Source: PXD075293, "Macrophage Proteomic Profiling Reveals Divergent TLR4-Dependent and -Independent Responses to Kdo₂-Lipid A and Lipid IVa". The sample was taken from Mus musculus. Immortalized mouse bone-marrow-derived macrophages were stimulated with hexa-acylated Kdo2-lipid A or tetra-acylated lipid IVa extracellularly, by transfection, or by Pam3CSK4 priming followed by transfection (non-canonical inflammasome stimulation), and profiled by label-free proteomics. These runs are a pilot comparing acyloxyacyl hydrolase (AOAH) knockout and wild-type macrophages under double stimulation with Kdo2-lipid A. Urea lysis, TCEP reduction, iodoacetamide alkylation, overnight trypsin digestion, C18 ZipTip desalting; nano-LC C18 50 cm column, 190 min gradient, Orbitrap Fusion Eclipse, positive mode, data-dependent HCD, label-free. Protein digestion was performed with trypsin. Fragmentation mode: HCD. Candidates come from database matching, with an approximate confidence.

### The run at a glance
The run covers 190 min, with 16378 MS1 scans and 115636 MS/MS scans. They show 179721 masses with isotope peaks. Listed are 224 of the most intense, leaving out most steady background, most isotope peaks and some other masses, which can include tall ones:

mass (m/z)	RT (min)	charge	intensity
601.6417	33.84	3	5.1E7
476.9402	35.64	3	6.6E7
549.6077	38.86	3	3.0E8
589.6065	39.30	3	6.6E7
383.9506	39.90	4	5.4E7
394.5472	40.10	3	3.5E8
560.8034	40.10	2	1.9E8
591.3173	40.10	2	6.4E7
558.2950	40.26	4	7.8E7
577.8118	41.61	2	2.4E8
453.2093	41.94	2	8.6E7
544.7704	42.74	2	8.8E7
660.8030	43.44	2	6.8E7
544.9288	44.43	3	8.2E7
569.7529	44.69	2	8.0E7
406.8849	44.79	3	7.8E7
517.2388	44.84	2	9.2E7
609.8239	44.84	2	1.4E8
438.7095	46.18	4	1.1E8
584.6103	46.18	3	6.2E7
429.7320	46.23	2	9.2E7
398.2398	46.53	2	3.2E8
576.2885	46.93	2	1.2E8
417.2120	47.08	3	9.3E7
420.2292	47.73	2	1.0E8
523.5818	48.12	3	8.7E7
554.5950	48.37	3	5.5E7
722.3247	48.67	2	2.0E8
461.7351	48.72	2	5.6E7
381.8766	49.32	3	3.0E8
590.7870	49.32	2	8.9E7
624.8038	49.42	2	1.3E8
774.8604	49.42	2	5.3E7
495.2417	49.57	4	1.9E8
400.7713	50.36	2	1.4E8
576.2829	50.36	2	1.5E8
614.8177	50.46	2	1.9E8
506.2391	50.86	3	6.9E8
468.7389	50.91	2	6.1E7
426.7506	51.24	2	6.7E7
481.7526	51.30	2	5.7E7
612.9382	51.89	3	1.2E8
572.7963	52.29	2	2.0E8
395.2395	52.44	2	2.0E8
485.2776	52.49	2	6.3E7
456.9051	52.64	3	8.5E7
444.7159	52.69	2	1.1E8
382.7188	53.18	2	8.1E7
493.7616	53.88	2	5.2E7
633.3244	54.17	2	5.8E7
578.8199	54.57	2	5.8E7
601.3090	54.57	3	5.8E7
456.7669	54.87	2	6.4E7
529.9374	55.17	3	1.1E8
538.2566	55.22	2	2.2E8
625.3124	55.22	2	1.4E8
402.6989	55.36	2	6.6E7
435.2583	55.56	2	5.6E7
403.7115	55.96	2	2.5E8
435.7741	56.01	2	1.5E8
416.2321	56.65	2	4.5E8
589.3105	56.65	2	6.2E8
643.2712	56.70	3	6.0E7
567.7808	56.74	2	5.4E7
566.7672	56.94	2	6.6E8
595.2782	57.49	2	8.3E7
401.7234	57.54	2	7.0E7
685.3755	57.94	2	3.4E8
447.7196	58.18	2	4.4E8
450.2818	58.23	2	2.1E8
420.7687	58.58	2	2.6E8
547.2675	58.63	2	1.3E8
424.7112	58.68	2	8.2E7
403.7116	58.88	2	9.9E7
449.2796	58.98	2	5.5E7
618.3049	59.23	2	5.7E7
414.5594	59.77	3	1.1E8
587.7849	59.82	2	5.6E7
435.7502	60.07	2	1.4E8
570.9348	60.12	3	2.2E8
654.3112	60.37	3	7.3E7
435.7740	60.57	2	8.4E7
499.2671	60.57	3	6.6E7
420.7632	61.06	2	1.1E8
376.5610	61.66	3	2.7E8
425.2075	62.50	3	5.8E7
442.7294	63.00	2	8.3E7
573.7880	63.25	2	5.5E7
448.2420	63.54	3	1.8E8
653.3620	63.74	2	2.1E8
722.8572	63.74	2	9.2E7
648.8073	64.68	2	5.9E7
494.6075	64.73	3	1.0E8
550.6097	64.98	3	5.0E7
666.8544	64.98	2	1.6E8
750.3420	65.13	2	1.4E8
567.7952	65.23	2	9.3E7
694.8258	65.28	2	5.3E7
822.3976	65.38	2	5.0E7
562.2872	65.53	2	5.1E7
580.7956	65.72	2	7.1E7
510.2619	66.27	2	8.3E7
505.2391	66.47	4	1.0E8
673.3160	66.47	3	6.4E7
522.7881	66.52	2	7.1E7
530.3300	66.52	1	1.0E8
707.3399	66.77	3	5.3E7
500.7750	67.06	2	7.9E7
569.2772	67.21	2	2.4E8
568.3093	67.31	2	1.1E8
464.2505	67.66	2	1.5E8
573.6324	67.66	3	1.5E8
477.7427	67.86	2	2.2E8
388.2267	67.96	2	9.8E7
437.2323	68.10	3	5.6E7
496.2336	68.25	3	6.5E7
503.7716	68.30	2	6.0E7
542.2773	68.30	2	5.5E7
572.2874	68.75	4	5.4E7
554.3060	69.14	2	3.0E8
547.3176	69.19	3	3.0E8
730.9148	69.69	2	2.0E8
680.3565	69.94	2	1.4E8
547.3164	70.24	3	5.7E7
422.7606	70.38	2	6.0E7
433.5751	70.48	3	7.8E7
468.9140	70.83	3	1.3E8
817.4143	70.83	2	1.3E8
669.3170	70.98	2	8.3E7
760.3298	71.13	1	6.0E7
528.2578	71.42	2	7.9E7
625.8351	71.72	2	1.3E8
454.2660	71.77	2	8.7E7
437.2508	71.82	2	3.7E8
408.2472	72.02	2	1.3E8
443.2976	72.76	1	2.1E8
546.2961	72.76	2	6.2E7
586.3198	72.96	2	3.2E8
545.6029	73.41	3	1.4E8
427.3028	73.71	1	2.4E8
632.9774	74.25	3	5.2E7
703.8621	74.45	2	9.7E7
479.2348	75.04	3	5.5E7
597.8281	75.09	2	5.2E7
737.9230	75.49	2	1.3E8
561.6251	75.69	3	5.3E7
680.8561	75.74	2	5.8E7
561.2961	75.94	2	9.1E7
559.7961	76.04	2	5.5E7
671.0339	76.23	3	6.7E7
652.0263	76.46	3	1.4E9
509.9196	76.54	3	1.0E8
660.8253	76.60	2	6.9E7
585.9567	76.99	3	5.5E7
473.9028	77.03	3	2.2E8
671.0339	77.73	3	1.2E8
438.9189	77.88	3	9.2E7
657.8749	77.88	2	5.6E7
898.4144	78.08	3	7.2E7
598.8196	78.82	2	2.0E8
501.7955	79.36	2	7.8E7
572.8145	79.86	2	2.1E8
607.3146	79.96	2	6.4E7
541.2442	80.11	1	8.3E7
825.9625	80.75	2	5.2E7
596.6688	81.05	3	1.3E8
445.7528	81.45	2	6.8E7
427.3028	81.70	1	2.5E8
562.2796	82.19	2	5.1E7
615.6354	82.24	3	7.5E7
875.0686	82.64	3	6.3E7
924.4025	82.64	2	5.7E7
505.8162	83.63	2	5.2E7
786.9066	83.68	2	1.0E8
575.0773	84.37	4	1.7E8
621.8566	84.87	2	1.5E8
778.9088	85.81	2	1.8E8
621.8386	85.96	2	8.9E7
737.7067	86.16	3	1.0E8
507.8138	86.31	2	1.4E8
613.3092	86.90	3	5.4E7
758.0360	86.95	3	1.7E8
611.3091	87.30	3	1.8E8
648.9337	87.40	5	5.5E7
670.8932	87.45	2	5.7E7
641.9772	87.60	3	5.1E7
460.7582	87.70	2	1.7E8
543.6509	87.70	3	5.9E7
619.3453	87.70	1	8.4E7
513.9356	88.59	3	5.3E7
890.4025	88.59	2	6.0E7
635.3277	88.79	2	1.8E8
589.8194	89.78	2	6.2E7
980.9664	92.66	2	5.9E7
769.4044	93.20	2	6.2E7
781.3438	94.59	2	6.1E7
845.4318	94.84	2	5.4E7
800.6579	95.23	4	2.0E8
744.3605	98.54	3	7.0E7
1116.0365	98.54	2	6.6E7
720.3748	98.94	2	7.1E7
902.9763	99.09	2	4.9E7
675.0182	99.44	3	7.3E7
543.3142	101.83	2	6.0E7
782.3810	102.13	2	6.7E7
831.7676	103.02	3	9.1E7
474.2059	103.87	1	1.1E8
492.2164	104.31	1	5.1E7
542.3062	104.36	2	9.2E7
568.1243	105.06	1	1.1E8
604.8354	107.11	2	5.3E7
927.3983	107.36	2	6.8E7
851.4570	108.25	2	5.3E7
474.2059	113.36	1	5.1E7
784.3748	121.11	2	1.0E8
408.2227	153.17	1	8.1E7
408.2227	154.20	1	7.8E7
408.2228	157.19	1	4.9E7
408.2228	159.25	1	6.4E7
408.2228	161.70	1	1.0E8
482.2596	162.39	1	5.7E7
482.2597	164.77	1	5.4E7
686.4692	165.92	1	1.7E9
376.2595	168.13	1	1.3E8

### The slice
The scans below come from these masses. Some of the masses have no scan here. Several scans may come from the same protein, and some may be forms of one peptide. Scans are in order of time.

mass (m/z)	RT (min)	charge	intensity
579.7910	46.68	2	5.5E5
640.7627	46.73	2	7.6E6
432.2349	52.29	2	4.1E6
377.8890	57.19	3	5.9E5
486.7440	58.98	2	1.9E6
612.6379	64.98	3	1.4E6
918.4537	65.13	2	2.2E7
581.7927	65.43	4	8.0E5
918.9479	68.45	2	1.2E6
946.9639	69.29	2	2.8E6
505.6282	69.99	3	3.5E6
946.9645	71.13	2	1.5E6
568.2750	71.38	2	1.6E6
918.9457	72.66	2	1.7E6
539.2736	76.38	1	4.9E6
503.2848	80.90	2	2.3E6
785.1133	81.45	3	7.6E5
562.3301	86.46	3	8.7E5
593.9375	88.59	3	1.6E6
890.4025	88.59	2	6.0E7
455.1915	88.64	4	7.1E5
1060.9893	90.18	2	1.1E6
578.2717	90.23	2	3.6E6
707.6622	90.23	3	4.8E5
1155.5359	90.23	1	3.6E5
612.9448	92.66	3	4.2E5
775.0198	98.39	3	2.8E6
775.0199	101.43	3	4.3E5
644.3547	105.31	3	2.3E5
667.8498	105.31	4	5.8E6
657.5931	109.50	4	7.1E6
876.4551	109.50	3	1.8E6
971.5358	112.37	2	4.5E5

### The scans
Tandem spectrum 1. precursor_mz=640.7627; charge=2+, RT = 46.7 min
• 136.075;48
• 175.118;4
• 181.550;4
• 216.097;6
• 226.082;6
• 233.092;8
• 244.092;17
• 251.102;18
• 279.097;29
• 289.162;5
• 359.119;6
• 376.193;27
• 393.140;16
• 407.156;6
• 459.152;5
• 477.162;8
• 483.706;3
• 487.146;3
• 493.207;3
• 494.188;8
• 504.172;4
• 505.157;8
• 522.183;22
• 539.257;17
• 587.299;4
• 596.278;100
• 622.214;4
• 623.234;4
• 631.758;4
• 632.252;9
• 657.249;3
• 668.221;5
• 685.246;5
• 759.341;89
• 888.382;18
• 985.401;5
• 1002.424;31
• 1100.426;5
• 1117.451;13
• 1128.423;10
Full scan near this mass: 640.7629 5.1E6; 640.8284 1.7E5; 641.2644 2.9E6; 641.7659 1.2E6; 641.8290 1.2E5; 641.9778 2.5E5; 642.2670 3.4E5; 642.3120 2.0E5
Peak assignments: y1 at 175.118; y2 at 289.162; y3 at 376.193; y4 at 539.257; y5 at 596.278; y6 at 759.341; y7 at 888.382; y8 at 1002.424; y9 at 1117.451; b2 at 279.097; b3 at 393.140; b4 at 522.183; b5 at 685.246; y8-NH3 at 985.401; y8-NH3++ at 493.207; y9-NH3 at 1100.426; b4-H2O at 504.172; b4-NH3 at 505.157; b5-NH3 at 668.221; a2 at 251.102; a4 at 494.188; a5 at 657.249; prec-H2O++ at 631.758; prec-NH3++ at 632.252; int(NE-CO) at 216.097; int(NE-H2O) at 226.082; int(NE) at 244.092; int(DNE) at 359.119; int(NEY) at 407.156; immonium Y at 136.075
Suggested sequence: YDNEYGYSNR
Confidence: confident, 99%
Not ruled out: -

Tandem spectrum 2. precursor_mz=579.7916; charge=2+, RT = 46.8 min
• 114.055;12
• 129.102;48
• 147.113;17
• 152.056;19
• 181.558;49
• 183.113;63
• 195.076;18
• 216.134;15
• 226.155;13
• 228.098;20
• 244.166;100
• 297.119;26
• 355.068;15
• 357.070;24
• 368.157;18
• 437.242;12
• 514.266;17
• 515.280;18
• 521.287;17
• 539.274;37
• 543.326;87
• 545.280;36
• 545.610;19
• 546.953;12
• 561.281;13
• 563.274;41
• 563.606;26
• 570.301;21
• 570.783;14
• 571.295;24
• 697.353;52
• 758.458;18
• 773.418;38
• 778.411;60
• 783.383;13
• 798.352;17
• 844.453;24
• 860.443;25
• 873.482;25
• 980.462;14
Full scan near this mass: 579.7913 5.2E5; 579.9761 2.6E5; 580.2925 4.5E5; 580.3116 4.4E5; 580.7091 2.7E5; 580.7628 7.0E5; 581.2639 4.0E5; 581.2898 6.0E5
Peak assignments: y1 at 147.113; y2 at 244.166; y7 at 773.418; y8 at 844.453; b1 at 114.055; b2 at 228.098; y1-H2O at 129.102; y2-H2O at 226.155; y10-H2O++ at 514.266; b3-H2O at 297.119; b4-H2O at 368.157; prec-H2O++ at 570.783
Suggested sequence: [Acetyl]-ANSANTNTVPK
Confidence: confident, 99%
Not ruled out: -

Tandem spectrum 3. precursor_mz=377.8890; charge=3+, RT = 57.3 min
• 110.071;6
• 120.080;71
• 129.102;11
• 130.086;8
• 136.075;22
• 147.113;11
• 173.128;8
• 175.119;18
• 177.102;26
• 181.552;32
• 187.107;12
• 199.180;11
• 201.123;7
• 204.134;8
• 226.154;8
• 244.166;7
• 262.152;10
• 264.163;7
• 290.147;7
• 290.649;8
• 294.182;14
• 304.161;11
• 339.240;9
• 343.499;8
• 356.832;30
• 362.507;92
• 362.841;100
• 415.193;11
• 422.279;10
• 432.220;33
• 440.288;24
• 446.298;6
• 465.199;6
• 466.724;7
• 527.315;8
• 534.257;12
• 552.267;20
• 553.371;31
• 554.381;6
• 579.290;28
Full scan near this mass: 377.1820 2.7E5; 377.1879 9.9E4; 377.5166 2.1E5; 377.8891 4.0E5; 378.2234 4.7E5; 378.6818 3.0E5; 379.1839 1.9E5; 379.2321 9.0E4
Peak assignments: y1 at 175.119; y2 at 304.161; y3 at 432.220; y4 at 579.290; y4++ at 290.147; b2 at 226.154; b3 at 339.240; b4 at 440.288; b5 at 553.371; y3-NH3 at 415.193; b4-H2O at 422.279; immonium F at 120.080
Suggested sequence: KPITIFQER
Confidence: confident, 99%
Not ruled out: -

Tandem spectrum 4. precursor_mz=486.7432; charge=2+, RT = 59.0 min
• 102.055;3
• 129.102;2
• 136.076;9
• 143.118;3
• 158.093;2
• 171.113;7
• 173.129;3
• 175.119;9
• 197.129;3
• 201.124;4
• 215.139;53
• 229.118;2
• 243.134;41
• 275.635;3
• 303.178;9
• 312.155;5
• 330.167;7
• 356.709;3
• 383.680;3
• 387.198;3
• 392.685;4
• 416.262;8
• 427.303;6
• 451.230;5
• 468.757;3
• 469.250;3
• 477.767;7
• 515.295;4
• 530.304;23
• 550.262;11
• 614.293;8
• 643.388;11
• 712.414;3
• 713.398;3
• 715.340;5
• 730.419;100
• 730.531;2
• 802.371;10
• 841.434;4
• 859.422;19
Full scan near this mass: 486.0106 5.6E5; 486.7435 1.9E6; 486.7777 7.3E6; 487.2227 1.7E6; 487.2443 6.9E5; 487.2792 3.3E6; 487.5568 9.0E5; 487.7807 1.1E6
Peak assignments: y1 at 175.119; y3 at 451.230; y4 at 614.293; y5 at 715.340; y6 at 802.371; b2 at 171.113; y1-NH3 at 158.093; y6-H2O++ at 392.685; a2 at 143.118; immonium E at 102.055; immonium Y at 136.076
Suggested sequence: IGSTYFER
Confidence: fairly confident, 90%
Not ruled out: -

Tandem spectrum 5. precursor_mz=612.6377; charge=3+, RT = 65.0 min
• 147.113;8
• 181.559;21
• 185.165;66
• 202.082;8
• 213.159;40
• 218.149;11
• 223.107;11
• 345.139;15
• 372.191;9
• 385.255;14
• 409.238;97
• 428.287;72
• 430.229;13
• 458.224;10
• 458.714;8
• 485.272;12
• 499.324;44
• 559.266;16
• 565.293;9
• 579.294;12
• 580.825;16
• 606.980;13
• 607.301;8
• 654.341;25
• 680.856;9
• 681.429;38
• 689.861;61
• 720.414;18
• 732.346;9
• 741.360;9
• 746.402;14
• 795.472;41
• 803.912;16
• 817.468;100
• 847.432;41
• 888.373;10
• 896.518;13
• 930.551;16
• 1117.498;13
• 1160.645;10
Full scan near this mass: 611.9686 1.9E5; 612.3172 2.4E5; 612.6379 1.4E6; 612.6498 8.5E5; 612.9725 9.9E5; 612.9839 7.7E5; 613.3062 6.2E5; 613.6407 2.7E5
Peak assignments: y1 at 147.113; y2 at 218.149; y4 at 428.287; b2 at 213.159; b5 at 485.272; a2 at 185.165
Suggested sequence: IVSNASC[Carbamidomethyl]TTNC[Carbamidomethyl]LSPLAK
Confidence: fairly confident, 90%
Not ruled out: -
Likely co-fragmented peptide: AASDIAM[Oxidation]TELPPTHPIR, 3+, precursor 612.65. Ions: b4 at 345.139; y3 at 385.255; b5 at 458.224; y6 at 720.414; y7 at 817.468; y8 at 930.551; y10 at 1160.645

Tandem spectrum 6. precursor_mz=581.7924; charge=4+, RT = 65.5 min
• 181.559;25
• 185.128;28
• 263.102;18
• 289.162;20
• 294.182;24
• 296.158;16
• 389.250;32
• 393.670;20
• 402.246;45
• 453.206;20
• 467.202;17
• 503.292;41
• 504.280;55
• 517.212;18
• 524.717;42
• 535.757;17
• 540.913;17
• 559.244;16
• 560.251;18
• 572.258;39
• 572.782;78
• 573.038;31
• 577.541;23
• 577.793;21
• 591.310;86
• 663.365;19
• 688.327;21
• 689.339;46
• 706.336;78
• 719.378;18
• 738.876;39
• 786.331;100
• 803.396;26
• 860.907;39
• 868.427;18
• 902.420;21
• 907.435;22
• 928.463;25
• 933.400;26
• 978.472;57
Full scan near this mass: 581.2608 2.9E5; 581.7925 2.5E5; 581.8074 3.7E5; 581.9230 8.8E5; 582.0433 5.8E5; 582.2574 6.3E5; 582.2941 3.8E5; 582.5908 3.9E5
Peak assignments: none
Suggested sequence: unknown

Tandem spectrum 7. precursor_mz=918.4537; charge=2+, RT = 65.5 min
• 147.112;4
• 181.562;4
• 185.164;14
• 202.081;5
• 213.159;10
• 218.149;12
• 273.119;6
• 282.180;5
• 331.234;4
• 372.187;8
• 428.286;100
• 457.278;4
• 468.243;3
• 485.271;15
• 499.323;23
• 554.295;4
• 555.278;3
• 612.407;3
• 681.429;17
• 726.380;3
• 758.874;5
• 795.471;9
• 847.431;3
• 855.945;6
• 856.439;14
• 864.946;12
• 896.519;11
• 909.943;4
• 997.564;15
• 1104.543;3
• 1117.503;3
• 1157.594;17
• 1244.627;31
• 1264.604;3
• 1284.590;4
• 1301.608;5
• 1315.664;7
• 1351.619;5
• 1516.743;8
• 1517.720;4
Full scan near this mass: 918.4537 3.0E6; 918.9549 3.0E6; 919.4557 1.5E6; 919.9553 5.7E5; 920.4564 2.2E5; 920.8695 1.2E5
The same neutral mass as scan 5, at another charge. Recurring here: that scan's b2, b5, y1, y2 and y4.
Peak assignments: y1 at 147.112; y2 at 218.149; y3 at 331.234; y4 at 428.286; y11 at 1264.604; y12 at 1351.619; b2 at 213.159; b5 at 485.271; b3-H2O at 282.180; b5-NH3 at 468.243; b6-H2O at 554.295; b6-NH3 at 555.278; a2 at 185.164; a5 at 457.278; prec-NH3++ at 909.943; int(SN) at 202.081; int(SNA) at 273.119; int(VSNA) at 372.187
Suggested sequence: IVSNASC[Carbamidomethyl]TTNC[Carbamidomethyl]LSPLAK
Confidence: fairly confident, 90%
Not ruled out: -

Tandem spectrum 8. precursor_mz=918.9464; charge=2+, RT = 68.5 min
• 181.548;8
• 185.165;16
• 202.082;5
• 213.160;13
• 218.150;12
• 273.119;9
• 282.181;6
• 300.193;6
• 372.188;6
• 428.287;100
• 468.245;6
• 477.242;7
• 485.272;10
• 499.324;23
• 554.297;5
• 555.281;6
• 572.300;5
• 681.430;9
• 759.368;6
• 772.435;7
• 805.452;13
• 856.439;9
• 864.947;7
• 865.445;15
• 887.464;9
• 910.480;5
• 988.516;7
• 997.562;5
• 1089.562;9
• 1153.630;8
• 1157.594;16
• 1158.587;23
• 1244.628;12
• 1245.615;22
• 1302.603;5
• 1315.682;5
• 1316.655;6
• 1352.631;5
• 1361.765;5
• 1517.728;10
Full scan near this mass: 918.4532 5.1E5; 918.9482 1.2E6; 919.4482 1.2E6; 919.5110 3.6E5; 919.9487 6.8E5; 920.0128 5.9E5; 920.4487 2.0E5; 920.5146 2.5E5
Against scan 7, this peptide measures about 0.99 Da heavier. The peaks in common include that scan's b2, b5, y2 and y4.
Peak assignments: y2 at 218.150; y4 at 428.287; b2 at 213.160; b3 at 300.193; b5 at 485.272; b6 at 572.300; b3-H2O at 282.181; b5-NH3 at 468.245; b6-H2O at 554.297; b6-NH3 at 555.281; a2 at 185.165; int(SN) at 202.082; int(SNA) at 273.119; int(VSNA) at 372.188
Suggested sequence: IVSNASC[Carbamidomethyl]TTN[Deamidated]C[Carbamidomethyl]LSPLAK
Confidence: leaning, 80%
Not ruled out: -

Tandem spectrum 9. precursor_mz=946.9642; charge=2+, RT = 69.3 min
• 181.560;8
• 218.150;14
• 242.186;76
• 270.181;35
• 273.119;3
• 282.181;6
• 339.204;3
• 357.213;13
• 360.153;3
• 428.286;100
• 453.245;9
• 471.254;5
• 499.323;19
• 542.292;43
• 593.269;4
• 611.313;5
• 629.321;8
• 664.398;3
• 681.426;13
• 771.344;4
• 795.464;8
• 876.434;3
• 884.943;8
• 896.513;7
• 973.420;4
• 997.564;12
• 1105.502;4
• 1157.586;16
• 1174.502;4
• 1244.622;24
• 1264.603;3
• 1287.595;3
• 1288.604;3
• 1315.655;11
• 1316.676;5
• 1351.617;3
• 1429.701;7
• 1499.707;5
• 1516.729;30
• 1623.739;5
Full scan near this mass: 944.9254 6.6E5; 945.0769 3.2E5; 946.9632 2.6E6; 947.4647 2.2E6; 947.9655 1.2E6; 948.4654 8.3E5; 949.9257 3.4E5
Against scan 7, this peptide measures about 57.02 Da heavier. Shared peaks include that scan's y2, y4, y11 and y12. Moved by the same mass: that scan's b2 to 270.181, b5 to 542.292.
Peak assignments: y2 at 218.150; y4 at 428.286; y11 at 1264.603; y12 at 1351.617; y15 at 1623.739; b2 at 270.181; b3 at 357.213; b4 at 471.254; b5 at 542.292; b6 at 629.321; b10 at 1105.502; b3-H2O at 339.204; b4-H2O at 453.245; b6-H2O at 611.313; b7-H2O at 771.344; a2 at 242.186; int(SNA) at 273.119; int(PLA) at 282.181; int(SNAS) at 360.153
Suggested sequence: [Carbamidomethyl]-IVSNASC[Carbamidomethyl]TTNC[Carbamidomethyl]LSPLAK
Confidence: leaning, 75%
Not ruled out: -

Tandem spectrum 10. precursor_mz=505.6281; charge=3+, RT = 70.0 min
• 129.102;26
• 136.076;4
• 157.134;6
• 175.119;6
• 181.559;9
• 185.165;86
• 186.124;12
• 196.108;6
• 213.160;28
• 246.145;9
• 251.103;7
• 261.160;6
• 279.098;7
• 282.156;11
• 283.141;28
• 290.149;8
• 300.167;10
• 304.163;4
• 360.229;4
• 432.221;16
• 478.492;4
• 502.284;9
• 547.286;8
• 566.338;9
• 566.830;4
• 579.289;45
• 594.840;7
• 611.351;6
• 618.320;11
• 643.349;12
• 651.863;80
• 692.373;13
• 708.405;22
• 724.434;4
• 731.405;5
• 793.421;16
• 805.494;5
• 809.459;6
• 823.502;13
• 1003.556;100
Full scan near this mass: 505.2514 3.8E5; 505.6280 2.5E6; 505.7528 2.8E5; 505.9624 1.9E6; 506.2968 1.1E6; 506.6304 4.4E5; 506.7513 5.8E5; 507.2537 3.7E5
Against scan 3, this peptide measures about 383.22 Da heavier. The peaks in common include scan 3's y1, y2, y3, y4 and y4++. Shifted by that mass: that scan's b4 to 823.502 (b8 here).
Peak assignments: y1 at 175.119; y2 at 304.163; y3 at 432.221; y4 at 579.289; y4++ at 290.149; y5 at 692.373; y6 at 793.421; y8 at 1003.556; y8++ at 502.284; y10++ at 594.840; y11++ at 651.863; y12++ at 708.405; b2 at 213.160; b8 at 823.502; y11-NH3++ at 643.349; b8-H2O at 805.494; a2 at 185.165; int(GK) at 186.124; int(IF) at 261.160; int(NGK) at 300.167
Suggested sequence: VINGKPITIFQER
Confidence: confident, 99%
Not ruled out: -

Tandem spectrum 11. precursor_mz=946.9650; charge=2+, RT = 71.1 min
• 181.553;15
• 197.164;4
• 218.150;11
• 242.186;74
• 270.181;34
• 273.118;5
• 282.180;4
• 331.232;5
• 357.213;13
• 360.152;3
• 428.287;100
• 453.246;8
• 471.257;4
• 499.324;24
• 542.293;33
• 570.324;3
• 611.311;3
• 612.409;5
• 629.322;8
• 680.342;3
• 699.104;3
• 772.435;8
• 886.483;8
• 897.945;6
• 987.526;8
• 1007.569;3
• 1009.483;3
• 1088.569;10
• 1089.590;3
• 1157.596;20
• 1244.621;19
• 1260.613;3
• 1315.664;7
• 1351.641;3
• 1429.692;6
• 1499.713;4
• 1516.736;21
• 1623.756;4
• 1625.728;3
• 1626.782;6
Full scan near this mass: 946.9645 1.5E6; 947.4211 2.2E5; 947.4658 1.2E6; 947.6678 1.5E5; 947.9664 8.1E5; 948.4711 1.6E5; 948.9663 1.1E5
Against scan 7, the neutral mass is about 57.02 Da heavier. Shared peaks include that scan's y2, y3, y4 and y12. Moved by the same mass: scan 7's b2 to 270.181, b5 to 542.293.
Peak assignments: y2 at 218.150; y3 at 331.232; y4 at 428.287; y12 at 1351.641; y15 at 1623.756; b2 at 270.181; b3 at 357.213; b4 at 471.257; b5 at 542.293; b6 at 629.322; b4-H2O at 453.246; b6-H2O at 611.311; a2 at 242.186; int(SNA) at 273.118; int(PLA) at 282.180; int(SNAS) at 360.152
Suggested sequence: [Carbamidomethyl]-IVSNASC[Carbamidomethyl]TTNC[Carbamidomethyl]LSPLAK
Confidence: leaning, 75%
Not ruled out: -

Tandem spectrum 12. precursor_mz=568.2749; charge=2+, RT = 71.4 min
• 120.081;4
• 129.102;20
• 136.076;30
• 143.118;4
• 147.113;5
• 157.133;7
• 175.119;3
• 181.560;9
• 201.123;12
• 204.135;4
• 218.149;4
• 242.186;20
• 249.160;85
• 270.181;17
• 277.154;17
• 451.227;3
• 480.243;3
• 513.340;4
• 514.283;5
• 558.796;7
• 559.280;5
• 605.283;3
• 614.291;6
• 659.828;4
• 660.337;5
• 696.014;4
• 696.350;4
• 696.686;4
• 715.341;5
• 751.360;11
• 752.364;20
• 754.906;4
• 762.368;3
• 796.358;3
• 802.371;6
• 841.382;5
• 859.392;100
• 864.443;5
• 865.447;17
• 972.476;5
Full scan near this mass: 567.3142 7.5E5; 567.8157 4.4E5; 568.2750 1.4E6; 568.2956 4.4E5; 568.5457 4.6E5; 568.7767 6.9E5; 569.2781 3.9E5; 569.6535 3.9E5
Compared with scan 4, the neutral mass is about 163.06 Da heavier. The peaks in common include scan 4's y1, y3, y4, y5 and y6.
Peak assignments: y1 at 175.119; y3 at 451.227; y4 at 614.291; y5 at 715.341; y6 at 802.371; y7 at 859.392; y8 at 972.476; b2 at 277.154; y7-H2O at 841.382; a2 at 249.160; immonium F at 120.081; immonium Y at 136.076
Suggested sequence: YIGSTYFER
Confidence: confident, 99%
Not ruled out: -

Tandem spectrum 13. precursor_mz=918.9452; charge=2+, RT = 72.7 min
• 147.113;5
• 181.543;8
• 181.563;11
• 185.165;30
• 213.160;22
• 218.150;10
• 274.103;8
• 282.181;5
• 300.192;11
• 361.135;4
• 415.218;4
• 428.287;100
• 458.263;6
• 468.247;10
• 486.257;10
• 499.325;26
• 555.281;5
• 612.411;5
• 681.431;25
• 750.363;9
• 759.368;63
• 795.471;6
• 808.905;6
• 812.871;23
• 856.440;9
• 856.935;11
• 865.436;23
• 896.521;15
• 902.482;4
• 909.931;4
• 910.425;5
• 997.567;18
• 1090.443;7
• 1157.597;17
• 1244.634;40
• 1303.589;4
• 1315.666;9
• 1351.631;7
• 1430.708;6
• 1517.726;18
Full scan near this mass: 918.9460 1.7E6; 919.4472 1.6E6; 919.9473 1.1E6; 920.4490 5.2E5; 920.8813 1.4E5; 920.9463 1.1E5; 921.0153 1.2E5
Compared with scan 7, this peptide measures about 0.98 Da heavier. Recurring here: that scan's b2, y1, y2, y4 and y12. Moved by the same mass: scan 7's b5 to 486.257.
Peak assignments: y1 at 147.113; y2 at 218.150; y4 at 428.287; y8 at 902.482; y12 at 1351.631; y15++ at 812.871; b2 at 213.160; b3 at 300.192; b4 at 415.218; b5 at 486.257; b3-H2O at 282.181; b5-H2O at 468.247; b6-H2O at 555.281; a2 at 185.165; a5 at 458.263; prec-NH3++ at 910.425; int(SN[Deamidated]A) at 274.103; int(SN[Deamidated]AS) at 361.135
Suggested sequence: IVSN[Deamidated]ASC[Carbamidomethyl]TTNC[Carbamidomethyl]LSPLAK
Confidence: confident, 99%
Not ruled out: -

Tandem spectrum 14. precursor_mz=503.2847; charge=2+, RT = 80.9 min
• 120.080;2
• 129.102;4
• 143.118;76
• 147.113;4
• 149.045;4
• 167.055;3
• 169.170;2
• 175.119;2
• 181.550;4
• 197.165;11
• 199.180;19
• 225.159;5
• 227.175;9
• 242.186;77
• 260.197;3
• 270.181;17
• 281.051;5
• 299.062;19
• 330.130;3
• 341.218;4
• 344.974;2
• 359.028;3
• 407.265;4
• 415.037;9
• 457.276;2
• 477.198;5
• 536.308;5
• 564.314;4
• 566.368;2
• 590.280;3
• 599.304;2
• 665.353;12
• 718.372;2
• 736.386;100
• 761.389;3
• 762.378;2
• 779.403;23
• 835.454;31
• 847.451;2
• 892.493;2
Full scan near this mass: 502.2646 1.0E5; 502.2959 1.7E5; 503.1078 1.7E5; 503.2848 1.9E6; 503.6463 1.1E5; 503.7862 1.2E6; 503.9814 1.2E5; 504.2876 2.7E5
Peak assignments: y1 at 147.113; y2 at 260.197; y3 at 407.265; y7 at 779.403; b2 at 227.175; b6 at 599.304; y1-H2O at 129.102; y2-H2O at 242.186; y7-H2O at 761.389; y7-NH3 at 762.378; a2 at 199.180; immonium F at 120.080
Suggested sequence: ILDAADFIK
Confidence: fairly confident, 90%
Not ruled out: -

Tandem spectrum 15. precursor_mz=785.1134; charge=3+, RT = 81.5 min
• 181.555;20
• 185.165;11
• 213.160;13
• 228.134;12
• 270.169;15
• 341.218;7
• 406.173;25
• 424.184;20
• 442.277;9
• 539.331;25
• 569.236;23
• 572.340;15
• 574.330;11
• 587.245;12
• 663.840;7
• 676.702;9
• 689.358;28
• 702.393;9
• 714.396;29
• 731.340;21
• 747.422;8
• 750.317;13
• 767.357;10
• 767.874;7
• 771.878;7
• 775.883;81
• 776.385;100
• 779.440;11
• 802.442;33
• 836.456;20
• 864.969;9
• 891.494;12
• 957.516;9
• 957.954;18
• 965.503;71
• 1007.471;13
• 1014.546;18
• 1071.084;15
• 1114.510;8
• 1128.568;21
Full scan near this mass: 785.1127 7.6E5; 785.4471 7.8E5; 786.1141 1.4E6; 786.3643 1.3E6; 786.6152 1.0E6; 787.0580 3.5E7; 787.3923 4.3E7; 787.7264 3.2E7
Peak assignments: y5 at 572.340; y14++ at 836.456; y16++ at 957.516; y17++ at 1014.546; y17+++ at 676.702; y18++ at 1071.084; y18+++ at 714.396; b2 at 213.160; b15++ at 891.494; b13-NH3++ at 747.422; a2 at 185.165; prec-NH3+++ at 779.440
Suggested sequence: LVINGK[Carbamidomethyl]PITIFQERDPTNIK
Confidence: doubtful, 25%
Not ruled out: LVINGKPITIFQE[Carbamidomethyl]RDPTNIK [doubtful, 5%]; LVINGKPITIFQERD[Carbamidomethyl]PTNIK [doubtful, 5%]
Positional isomers that this scan does not fully resolve.

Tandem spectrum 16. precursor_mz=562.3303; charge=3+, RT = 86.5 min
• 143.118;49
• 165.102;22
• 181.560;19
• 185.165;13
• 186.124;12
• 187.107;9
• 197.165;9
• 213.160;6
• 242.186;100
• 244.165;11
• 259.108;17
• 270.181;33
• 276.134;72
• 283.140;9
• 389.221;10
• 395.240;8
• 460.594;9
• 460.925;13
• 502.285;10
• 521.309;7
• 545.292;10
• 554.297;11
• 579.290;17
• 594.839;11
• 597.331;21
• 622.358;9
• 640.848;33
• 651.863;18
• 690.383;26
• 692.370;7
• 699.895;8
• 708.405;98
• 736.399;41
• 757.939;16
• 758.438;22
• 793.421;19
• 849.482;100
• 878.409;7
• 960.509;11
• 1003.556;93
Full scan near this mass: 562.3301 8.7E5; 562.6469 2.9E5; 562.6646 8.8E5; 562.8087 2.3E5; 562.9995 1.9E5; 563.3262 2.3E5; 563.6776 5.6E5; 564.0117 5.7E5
Against scan 10, the neutral mass is about 170.11 Da heavier. The peaks in common include scan 10's y4, y5, y6, y8, y8++, y10++, y11++ and y12++.
Peak assignments: y4 at 579.290; y5 at 692.370; y6 at 793.421; y8 at 1003.556; y8++ at 502.285; y10++ at 594.839; y11++ at 651.863; y12++ at 708.405; y13++ at 757.939; b2 at 270.181; y12-NH3++ at 699.895; a1 at 143.118; a2 at 242.186; int(VI-CO) at 185.165; int(GK) at 186.124; int(VI) at 213.160; int(FQ) at 276.134; int(IFQ) at 389.221; y13++ iso1 at 758.438
Suggested sequence: [Carbamidomethyl]-LVINGKPITIFQER
Confidence: fairly confident, 85%
Not ruled out: -

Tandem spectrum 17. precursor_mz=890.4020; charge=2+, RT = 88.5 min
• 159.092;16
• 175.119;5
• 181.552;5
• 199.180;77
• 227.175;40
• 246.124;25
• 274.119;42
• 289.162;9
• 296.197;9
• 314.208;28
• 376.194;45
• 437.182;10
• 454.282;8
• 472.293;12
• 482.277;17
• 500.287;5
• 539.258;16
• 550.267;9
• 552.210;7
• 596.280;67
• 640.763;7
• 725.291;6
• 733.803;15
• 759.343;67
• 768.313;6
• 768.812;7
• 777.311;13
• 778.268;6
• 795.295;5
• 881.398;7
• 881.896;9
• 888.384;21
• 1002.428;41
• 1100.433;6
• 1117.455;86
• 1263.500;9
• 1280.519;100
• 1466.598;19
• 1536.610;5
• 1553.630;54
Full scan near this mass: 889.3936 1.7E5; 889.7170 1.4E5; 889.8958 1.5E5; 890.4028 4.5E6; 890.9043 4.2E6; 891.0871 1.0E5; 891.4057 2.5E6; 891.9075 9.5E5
Compared with scan 1, the neutral mass is about 499.28 Da heavier. Shared peaks include scan 1's y2, y3, y4, y5, y6, y7, y8 and y9.
Peak assignments: y1 at 175.119; y2 at 289.162; y3 at 376.194; y4 at 539.258; y5 at 596.280; y6 at 759.343; y7 at 888.384; y8 at 1002.428; y9 at 1117.455; y10 at 1280.519; y10++ at 640.763; y11 at 1466.598; y11++ at 733.803; y12 at 1553.630; y12++ at 777.311; b2 at 227.175; b3 at 314.208; b4 at 500.287; y9-NH3 at 1100.433; y10-NH3 at 1263.500; y11-NH3++ at 725.291; y12-NH3 at 1536.610; y12-H2O++ at 768.313; y12-NH3++ at 768.812; b3-H2O at 296.197; b4-H2O at 482.277; a2 at 199.180; a4 at 472.293; prec-H2O++ at 881.398; prec-NH3++ at 881.896; int(SW-CO) at 246.124; int(SW) at 274.119; int(SWY) at 437.182; int(ISWY) at 550.267; int(SWYD) at 552.210; immonium W at 159.092
Suggested sequence: LISWYDNEYGYSNR
Confidence: confident, 99%
Not ruled out: -

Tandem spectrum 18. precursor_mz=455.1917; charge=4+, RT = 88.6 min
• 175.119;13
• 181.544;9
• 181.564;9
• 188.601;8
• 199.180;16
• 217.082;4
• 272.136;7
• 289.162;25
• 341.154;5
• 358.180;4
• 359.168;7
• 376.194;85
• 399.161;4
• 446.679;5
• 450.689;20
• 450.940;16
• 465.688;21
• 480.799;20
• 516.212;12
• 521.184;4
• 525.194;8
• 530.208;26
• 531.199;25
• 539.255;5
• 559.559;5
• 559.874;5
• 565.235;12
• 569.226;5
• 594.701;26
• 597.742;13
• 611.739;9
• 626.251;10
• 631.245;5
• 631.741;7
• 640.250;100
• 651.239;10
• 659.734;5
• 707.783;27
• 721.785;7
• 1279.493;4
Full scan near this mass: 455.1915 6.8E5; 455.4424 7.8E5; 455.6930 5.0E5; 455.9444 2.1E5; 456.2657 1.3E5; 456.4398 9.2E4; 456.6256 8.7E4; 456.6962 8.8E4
Peak assignments: y1 at 175.119; y2 at 289.162; y3 at 376.194; y3++ at 188.601; y4 at 539.255; y10++ at 659.734; b10 at 1279.493; y2-NH3 at 272.136; y3-H2O at 358.180; y3-NH3 at 359.168; a2 at 199.180; prec-H2O++++ at 450.689; prec-H2O++++ iso1 at 450.940
Suggested sequence: LISWYDNEYGYSNR, carrying a calcium ion in place of two protons (+37.947 Da) at an undetermined site
Confidence: tentative, 40%
Not ruled out: -

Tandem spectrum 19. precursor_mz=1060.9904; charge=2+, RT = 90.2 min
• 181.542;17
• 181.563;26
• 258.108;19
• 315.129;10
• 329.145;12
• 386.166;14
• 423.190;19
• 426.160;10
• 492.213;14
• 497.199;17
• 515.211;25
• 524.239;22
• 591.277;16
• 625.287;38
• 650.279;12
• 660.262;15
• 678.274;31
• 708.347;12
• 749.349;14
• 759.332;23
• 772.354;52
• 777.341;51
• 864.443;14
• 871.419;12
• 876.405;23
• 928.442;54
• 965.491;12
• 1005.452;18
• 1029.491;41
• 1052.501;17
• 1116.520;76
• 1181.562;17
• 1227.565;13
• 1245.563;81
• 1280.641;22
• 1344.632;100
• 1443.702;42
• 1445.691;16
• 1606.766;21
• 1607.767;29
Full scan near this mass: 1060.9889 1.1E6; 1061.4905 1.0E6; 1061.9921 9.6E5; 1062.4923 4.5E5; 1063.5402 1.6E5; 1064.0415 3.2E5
Peak assignments: y3 at 423.190; y4 at 524.239; y5 at 625.287; y6 at 772.354; y7 at 871.419; y8 at 928.442; y9 at 1029.491; y10 at 1116.520; y11 at 1245.563; y12 at 1344.632; y13 at 1443.702; y14 at 1606.766; b3 at 258.108; b4 at 315.129; b5 at 386.166; b6 at 515.211; b7 at 678.274; b8 at 777.341; b9 at 876.405; b10 at 1005.452; y8-CH4SO at 864.443; y9-CH4SO at 965.491; y11-CH4SO at 1181.562; y11-H2O at 1227.565; y12-CH4SO at 1280.641; b6-H2O at 497.199; b7-H2O at 660.262; b8-H2O at 759.332; a7 at 650.279; a8 at 749.349; int(EAGA) at 329.145; y14 iso1 at 1607.767
Suggested sequence: GEAGAEYVVESTGVFTTM[Oxidation]EK
Confidence: confident, 99%
Not ruled out: -

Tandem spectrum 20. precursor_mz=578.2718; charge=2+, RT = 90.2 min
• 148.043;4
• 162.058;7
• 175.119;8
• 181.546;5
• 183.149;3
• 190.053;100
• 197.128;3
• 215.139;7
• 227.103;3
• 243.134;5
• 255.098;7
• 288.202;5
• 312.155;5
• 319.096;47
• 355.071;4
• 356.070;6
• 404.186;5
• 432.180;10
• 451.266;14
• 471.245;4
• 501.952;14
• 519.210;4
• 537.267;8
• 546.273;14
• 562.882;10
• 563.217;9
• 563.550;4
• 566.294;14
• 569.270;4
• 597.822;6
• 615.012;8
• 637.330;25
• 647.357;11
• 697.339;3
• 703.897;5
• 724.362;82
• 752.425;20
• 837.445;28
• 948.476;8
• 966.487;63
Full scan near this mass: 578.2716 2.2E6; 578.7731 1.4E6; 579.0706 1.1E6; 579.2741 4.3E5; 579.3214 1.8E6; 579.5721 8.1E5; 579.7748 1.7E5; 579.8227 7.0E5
Peak assignments: y1 at 175.119; y2 at 288.202; y3 at 451.266; y4 at 566.294; y5 at 637.330; y6 at 724.362; y7 at 837.445; y8 at 966.487; b1 at 190.053; b2 at 319.096; b3 at 432.180; b4 at 519.210; y8-H2O at 948.476; b2-CH4SO at 255.098; a1 at 162.058; a3 at 404.186; prec-CH4SO++ at 546.273; prec-H2O++ at 569.270; int(EL-CO) at 215.139; int(EL) at 243.134
Suggested sequence: [Acetyl]-M[Oxidation]ELSADYLR
Confidence: confident, 99%
Not ruled out: -

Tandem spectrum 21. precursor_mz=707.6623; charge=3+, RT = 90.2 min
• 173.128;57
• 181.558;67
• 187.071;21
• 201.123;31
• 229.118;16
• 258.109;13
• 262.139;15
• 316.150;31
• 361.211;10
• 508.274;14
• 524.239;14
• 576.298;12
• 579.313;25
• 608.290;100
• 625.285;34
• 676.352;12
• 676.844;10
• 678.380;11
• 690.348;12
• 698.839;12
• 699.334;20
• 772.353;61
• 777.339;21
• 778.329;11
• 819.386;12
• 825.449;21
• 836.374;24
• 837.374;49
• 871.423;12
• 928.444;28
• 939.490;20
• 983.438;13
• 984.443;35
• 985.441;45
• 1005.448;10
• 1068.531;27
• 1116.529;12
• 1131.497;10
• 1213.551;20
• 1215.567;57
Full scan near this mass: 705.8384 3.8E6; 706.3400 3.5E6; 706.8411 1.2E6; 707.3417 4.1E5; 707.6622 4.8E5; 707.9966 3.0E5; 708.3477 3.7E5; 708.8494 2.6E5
The same neutral mass as scan 19, at another charge and at about the same time. The peaks in common include scan 19's b8, b10, y4, y5, y6, y7, y8 and y10.
Peak assignments: y4 at 524.239; y5 at 625.285; y6 at 772.353; y7 at 871.423; y8 at 928.444; y10 at 1116.529; b2 at 187.071; b3 at 258.109; b8 at 777.339; b10 at 1005.448; int(VES) at 316.150
Suggested sequence: GEAGAEYVVESTGVFTTM[Oxidation]EK
Confidence: fairly confident, 90%
Not ruled out: -

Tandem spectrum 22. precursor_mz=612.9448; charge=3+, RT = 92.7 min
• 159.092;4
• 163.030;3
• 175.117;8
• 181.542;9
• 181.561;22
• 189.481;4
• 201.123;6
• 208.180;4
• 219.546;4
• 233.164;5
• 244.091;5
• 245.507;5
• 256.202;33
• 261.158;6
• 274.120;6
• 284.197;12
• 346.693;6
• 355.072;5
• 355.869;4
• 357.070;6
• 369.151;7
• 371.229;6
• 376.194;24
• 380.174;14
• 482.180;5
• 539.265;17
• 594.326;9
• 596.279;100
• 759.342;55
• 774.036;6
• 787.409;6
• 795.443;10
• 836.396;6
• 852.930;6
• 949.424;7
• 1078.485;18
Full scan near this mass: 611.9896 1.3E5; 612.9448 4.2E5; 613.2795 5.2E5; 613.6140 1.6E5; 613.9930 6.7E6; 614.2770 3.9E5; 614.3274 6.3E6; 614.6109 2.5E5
Against scan 17, this peptide measures about 57.02 Da heavier. Recurring here: that scan's y1, y3, y5 and y6. Moved by the same mass: scan 17's b2 to 284.197, b3 to 371.229.
Peak assignments: y1 at 175.117; y3 at 376.194; y5 at 596.279; y6 at 759.342; y6++ at 380.174; b2 at 284.197; b3 at 371.229; b8 at 1078.485; a2 at 256.202; int(IS) at 201.123; int(NE) at 244.091; int(SW) at 274.120; immonium W at 159.092
Suggested sequence: [Carbamidomethyl]-LISWYDNEYGYSNR
Confidence: leaning, 70%
Not ruled out: -

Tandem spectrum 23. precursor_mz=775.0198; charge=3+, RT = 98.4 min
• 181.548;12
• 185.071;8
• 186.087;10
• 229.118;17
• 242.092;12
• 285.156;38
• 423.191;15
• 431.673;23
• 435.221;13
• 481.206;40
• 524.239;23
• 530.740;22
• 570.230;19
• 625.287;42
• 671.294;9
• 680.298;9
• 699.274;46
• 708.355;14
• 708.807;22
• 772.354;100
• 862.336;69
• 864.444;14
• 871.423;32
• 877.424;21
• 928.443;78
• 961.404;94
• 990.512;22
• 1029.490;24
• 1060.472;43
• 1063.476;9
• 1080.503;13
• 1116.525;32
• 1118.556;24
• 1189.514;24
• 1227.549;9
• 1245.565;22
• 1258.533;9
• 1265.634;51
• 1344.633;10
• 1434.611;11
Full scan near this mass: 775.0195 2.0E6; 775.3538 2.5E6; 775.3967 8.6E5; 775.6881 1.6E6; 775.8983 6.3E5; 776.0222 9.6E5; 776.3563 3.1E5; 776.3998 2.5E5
Relative to scan 19, this peptide measures about 202.07 Da heavier. The peaks in common include scan 19's y5, y6, y7, y8, y9, y10, y11 and y12.
Peak assignments: y3 at 423.191; y4 at 524.239; y5 at 625.287; y6 at 772.354; y7 at 871.423; y8 at 928.443; y9 at 1029.490; y10 at 1116.525; y11 at 1245.565; y12 at 1344.633; y6-CH4SO at 708.355; y8-CH4SO at 864.444; y11-H2O at 1227.549; b2-H2O at 242.092; b6-H2O at 570.230; b7-H2O at 699.274; b8-H2O at 862.336; b9-H2O at 961.404; b10-H2O at 1060.472; b11-H2O at 1189.514; b14-H2O at 1434.611; int(VE) at 229.118
Suggested sequence: W[Oxidation]GEAGAEYVVESTGVFTTM[Oxidation]EK
Confidence: leaning, 70%
Not ruled out: -

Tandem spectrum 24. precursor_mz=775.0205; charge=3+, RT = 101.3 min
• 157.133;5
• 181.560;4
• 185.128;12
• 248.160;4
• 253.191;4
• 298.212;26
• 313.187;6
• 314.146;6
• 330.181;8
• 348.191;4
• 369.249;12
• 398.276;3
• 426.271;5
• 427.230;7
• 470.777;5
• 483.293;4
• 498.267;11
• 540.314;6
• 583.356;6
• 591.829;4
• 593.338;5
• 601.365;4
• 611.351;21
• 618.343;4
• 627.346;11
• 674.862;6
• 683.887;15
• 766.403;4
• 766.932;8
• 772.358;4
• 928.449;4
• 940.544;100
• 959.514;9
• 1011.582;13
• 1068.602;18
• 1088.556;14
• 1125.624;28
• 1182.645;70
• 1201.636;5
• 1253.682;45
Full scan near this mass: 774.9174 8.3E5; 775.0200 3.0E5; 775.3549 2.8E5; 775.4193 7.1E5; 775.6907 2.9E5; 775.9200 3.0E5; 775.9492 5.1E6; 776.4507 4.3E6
Peak assignments: none
Suggested sequence: unidentified

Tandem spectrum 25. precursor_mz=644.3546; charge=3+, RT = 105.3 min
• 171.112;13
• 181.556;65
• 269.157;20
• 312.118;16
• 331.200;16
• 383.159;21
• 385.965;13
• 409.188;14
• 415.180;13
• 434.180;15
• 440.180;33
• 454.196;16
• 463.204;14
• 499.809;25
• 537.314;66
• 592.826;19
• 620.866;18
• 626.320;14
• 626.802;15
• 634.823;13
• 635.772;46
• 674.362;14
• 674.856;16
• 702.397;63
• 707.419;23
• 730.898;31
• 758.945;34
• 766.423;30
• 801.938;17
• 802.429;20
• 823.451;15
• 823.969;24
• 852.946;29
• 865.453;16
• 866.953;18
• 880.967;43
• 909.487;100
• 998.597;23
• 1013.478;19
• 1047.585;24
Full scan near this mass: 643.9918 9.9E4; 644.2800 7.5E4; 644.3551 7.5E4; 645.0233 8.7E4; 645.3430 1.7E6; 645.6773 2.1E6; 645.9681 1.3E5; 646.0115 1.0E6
Peak assignments: y9 at 998.597; y9++ at 499.809; y11++ at 620.866; y12++ at 702.397; y13++ at 758.945; y14++ at 823.451; y15++ at 880.967; y16++ at 909.487; b2 at 171.112; b4 at 415.180
Suggested sequence: IGDELYLEPLKDGLSLR
Confidence: fairly confident, 90%
Not ruled out: -

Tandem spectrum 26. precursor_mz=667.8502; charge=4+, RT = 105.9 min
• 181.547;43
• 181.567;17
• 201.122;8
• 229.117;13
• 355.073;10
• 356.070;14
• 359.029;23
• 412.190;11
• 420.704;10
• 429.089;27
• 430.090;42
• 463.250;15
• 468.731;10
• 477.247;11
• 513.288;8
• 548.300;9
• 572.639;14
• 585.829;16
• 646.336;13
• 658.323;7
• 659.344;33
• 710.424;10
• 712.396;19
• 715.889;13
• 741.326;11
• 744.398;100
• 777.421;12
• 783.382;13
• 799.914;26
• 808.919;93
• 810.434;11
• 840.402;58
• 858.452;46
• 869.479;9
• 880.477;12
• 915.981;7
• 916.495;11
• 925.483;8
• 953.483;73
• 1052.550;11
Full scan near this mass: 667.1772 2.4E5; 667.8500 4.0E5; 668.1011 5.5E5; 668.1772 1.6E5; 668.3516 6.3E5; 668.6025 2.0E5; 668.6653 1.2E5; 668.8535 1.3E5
Peak assignments: y5 at 548.300; y8 at 869.479; y11++ at 585.829; y12++ at 659.344; y13++ at 715.889; y14++ at 744.398; y15++ at 808.919; y16++ at 858.452; y16+++ at 572.639; b6 at 783.382; b7 at 840.402; b7++ at 420.704; b8 at 953.483; b8++ at 477.247; b9 at 1052.550; y14-CH4SO++ at 712.396; y15-H2O++ at 799.914; b7-NH3++ at 412.190; b8-NH3++ at 468.731; int(TV) at 201.122; int(VE) at 229.117
Suggested sequence: VIH[Carbamidomethyl]DNFGIVEGLM[Oxidation]TTVHAITATQK
Confidence: doubtful, 15%
Not ruled out: [Carbamidomethyl]-VIHDNFGIVEGLM[Oxidation]TTVHAITATQK [doubtful, 15%]; VIHD[Carbamidomethyl]NFGIVEGLM[Oxidation]TTVHAITATQK [doubtful, 5%]
Positional isomers that this scan does not fully resolve.

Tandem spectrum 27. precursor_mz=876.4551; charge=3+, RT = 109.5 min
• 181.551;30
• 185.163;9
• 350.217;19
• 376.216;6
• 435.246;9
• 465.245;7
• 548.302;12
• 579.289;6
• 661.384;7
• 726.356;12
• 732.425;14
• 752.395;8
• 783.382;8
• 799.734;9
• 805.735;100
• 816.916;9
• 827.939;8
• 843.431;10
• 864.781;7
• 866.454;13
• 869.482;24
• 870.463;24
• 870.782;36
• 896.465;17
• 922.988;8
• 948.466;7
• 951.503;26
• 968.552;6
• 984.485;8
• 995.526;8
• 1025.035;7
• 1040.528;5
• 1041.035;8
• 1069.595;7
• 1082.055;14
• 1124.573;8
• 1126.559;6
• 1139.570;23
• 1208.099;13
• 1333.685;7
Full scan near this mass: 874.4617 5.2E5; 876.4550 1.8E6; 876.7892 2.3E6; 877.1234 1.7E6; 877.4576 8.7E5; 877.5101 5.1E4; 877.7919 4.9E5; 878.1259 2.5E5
Peak assignments: y3 at 376.216; y5 at 548.302; y6 at 661.384; y7 at 732.425; y8 at 869.482; y8++ at 435.246; y9 at 968.552; y10 at 1069.595; y12 at 1333.685; y14++ at 752.395; y15++ at 816.916; y16++ at 866.454; y17++ at 922.988; y18++ at 951.503; y19++ at 1025.035; y20++ at 1082.055; y21++ at 1139.570; y22++ at 1208.099; y22+++ at 805.735; y23+++ at 843.431; b3 at 350.217; b4 at 465.245; b5 at 579.289; b6 at 726.356; b7 at 783.382; b8 at 896.465; b9 at 995.526; b10 at 1124.573; b17++ at 948.466; b19++ at 1040.528; b21++ at 1126.559; a2 at 185.163; prec-NH3+++ at 870.782; b19++ iso1 at 1041.035
Suggested sequence: VIHDNFGIVEGLM[Dioxidation]TTVHAITATQK
Confidence: fairly confident, 85%
Not ruled out: -

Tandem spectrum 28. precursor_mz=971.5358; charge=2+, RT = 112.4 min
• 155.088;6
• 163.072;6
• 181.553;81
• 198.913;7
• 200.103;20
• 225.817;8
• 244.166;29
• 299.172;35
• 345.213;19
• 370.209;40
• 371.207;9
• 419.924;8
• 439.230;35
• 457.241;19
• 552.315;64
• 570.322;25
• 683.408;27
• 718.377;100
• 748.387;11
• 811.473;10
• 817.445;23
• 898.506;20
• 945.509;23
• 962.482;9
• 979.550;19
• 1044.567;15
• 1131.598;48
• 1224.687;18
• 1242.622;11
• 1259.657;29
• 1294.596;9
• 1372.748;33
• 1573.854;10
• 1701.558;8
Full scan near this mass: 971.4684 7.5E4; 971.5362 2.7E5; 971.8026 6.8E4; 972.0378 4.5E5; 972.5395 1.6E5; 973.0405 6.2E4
Peak assignments: y3 at 457.241; y4 at 570.322; y5 at 683.408; b10 at 1259.657; b11 at 1372.748; y3-H2O at 439.230; y4-H2O at 552.315; b10-NH3 at 1242.622
Suggested sequence: RWTIC[Carbamidomethyl]TISQLLIFYK
Confidence: tentative, 60%
Not ruled out: -

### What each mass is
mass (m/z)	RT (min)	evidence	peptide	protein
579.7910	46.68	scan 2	[Acetyl]-ANSANTNTVPK	Gtf2a1
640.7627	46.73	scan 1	YDNEYGYSNR	Gapdh (or a close relative)
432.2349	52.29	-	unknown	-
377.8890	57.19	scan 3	KPITIFQER	Gapdh
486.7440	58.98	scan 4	IGSTYFER	Ube2m
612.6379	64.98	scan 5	IVSNASC[Carbamidomethyl]TTNC[Carbamidomethyl]LSPLAK	a variant or close relative of Gapdh
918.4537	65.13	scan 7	IVSNASC[Carbamidomethyl]TTNC[Carbamidomethyl]LSPLAK	a variant or close relative of Gapdh
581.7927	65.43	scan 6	unknown	-
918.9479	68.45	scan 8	IVSNASC[Carbamidomethyl]TTN[Deamidated]C[Carbamidomethyl]LSPLAK (uncertain)	a variant or close relative of Gapdh, if the peptide is right
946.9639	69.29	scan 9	[Carbamidomethyl]-IVSNASC[Carbamidomethyl]TTNC[Carbamidomethyl]LSPLAK (uncertain)	a variant or close relative of Gapdh, if the peptide is right
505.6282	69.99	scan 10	VINGKPITIFQER	Gapdh
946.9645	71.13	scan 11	[Carbamidomethyl]-IVSNASC[Carbamidomethyl]TTNC[Carbamidomethyl]LSPLAK (uncertain)	a variant or close relative of Gapdh, if the peptide is right
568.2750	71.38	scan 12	YIGSTYFER	Ube2m
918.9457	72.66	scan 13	IVSN[Deamidated]ASC[Carbamidomethyl]TTNC[Carbamidomethyl]LSPLAK	a variant or close relative of Gapdh
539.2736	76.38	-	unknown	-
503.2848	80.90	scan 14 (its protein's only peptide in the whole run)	ILDAADFIK	Gtf2ird2 (rests on one peptide)
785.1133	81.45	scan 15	LVINGK[Carbamidomethyl]PITIFQERDPTNIK (only a guess)	Gapdh, if the peptide is right
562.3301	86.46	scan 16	[Carbamidomethyl]-LVINGKPITIFQER	Gapdh
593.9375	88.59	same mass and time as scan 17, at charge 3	LISWYDNEYGYSNR	Gapdh
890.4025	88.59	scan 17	LISWYDNEYGYSNR	Gapdh
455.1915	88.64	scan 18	LISWYDNEYGYSNR, carrying a calcium ion in place of two protons (+37.947 Da) at an undetermined site (only a guess)	Gapdh, if the peptide is right
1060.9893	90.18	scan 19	GEAGAEYVVESTGVFTTM[Oxidation]EK	Gapdh
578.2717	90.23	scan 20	[Acetyl]-M[Oxidation]ELSADYLR	Bola2
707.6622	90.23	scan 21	GEAGAEYVVESTGVFTTM[Oxidation]EK	Gapdh
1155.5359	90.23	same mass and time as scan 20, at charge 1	[Acetyl]-M[Oxidation]ELSADYLR	Bola2
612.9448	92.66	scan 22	[Carbamidomethyl]-LISWYDNEYGYSNR (uncertain)	Gapdh, if the peptide is right
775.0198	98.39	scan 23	W[Oxidation]GEAGAEYVVESTGVFTTM[Oxidation]EK (uncertain)	Gapdh, if the peptide is right
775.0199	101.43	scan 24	unknown	-
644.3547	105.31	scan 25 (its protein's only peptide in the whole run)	IGDELYLEPLKDGLSLR	Rad9a (rests on one peptide)
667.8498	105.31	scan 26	VIH[Carbamidomethyl]DNFGIVEGLM[Oxidation]TTVHAITATQK (only a guess)	Gapdh, if the peptide is right
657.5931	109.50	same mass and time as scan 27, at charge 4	VIHDNFGIVEGLM[Dioxidation]TTVHAITATQK	Gapdh
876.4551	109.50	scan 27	VIHDNFGIVEGLM[Dioxidation]TTVHAITATQK	Gapdh
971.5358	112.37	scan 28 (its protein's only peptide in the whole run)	RWTIC[Carbamidomethyl]TISQLLIFYK (uncertain)	St8sia4, if the peptide is right (rests on one peptide)

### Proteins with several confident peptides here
- Scans 1, 3, 5, 7, 10, 13, 16, 17, 19, 21 and 27: 8 peptides of Glyceraldehyde-3-phosphate dehydrogenase (Gapdh, P16858) or of its close relatives. Scans 8, 9, 11, 15, 18, 22, 23 and 26 may belong here too.
- Scans 4 and 12: 2 peptides of NEDD8-conjugating enzyme Ubc12 (Ube2m, P61082). These scans cover residues 172-180 of its 183 residues.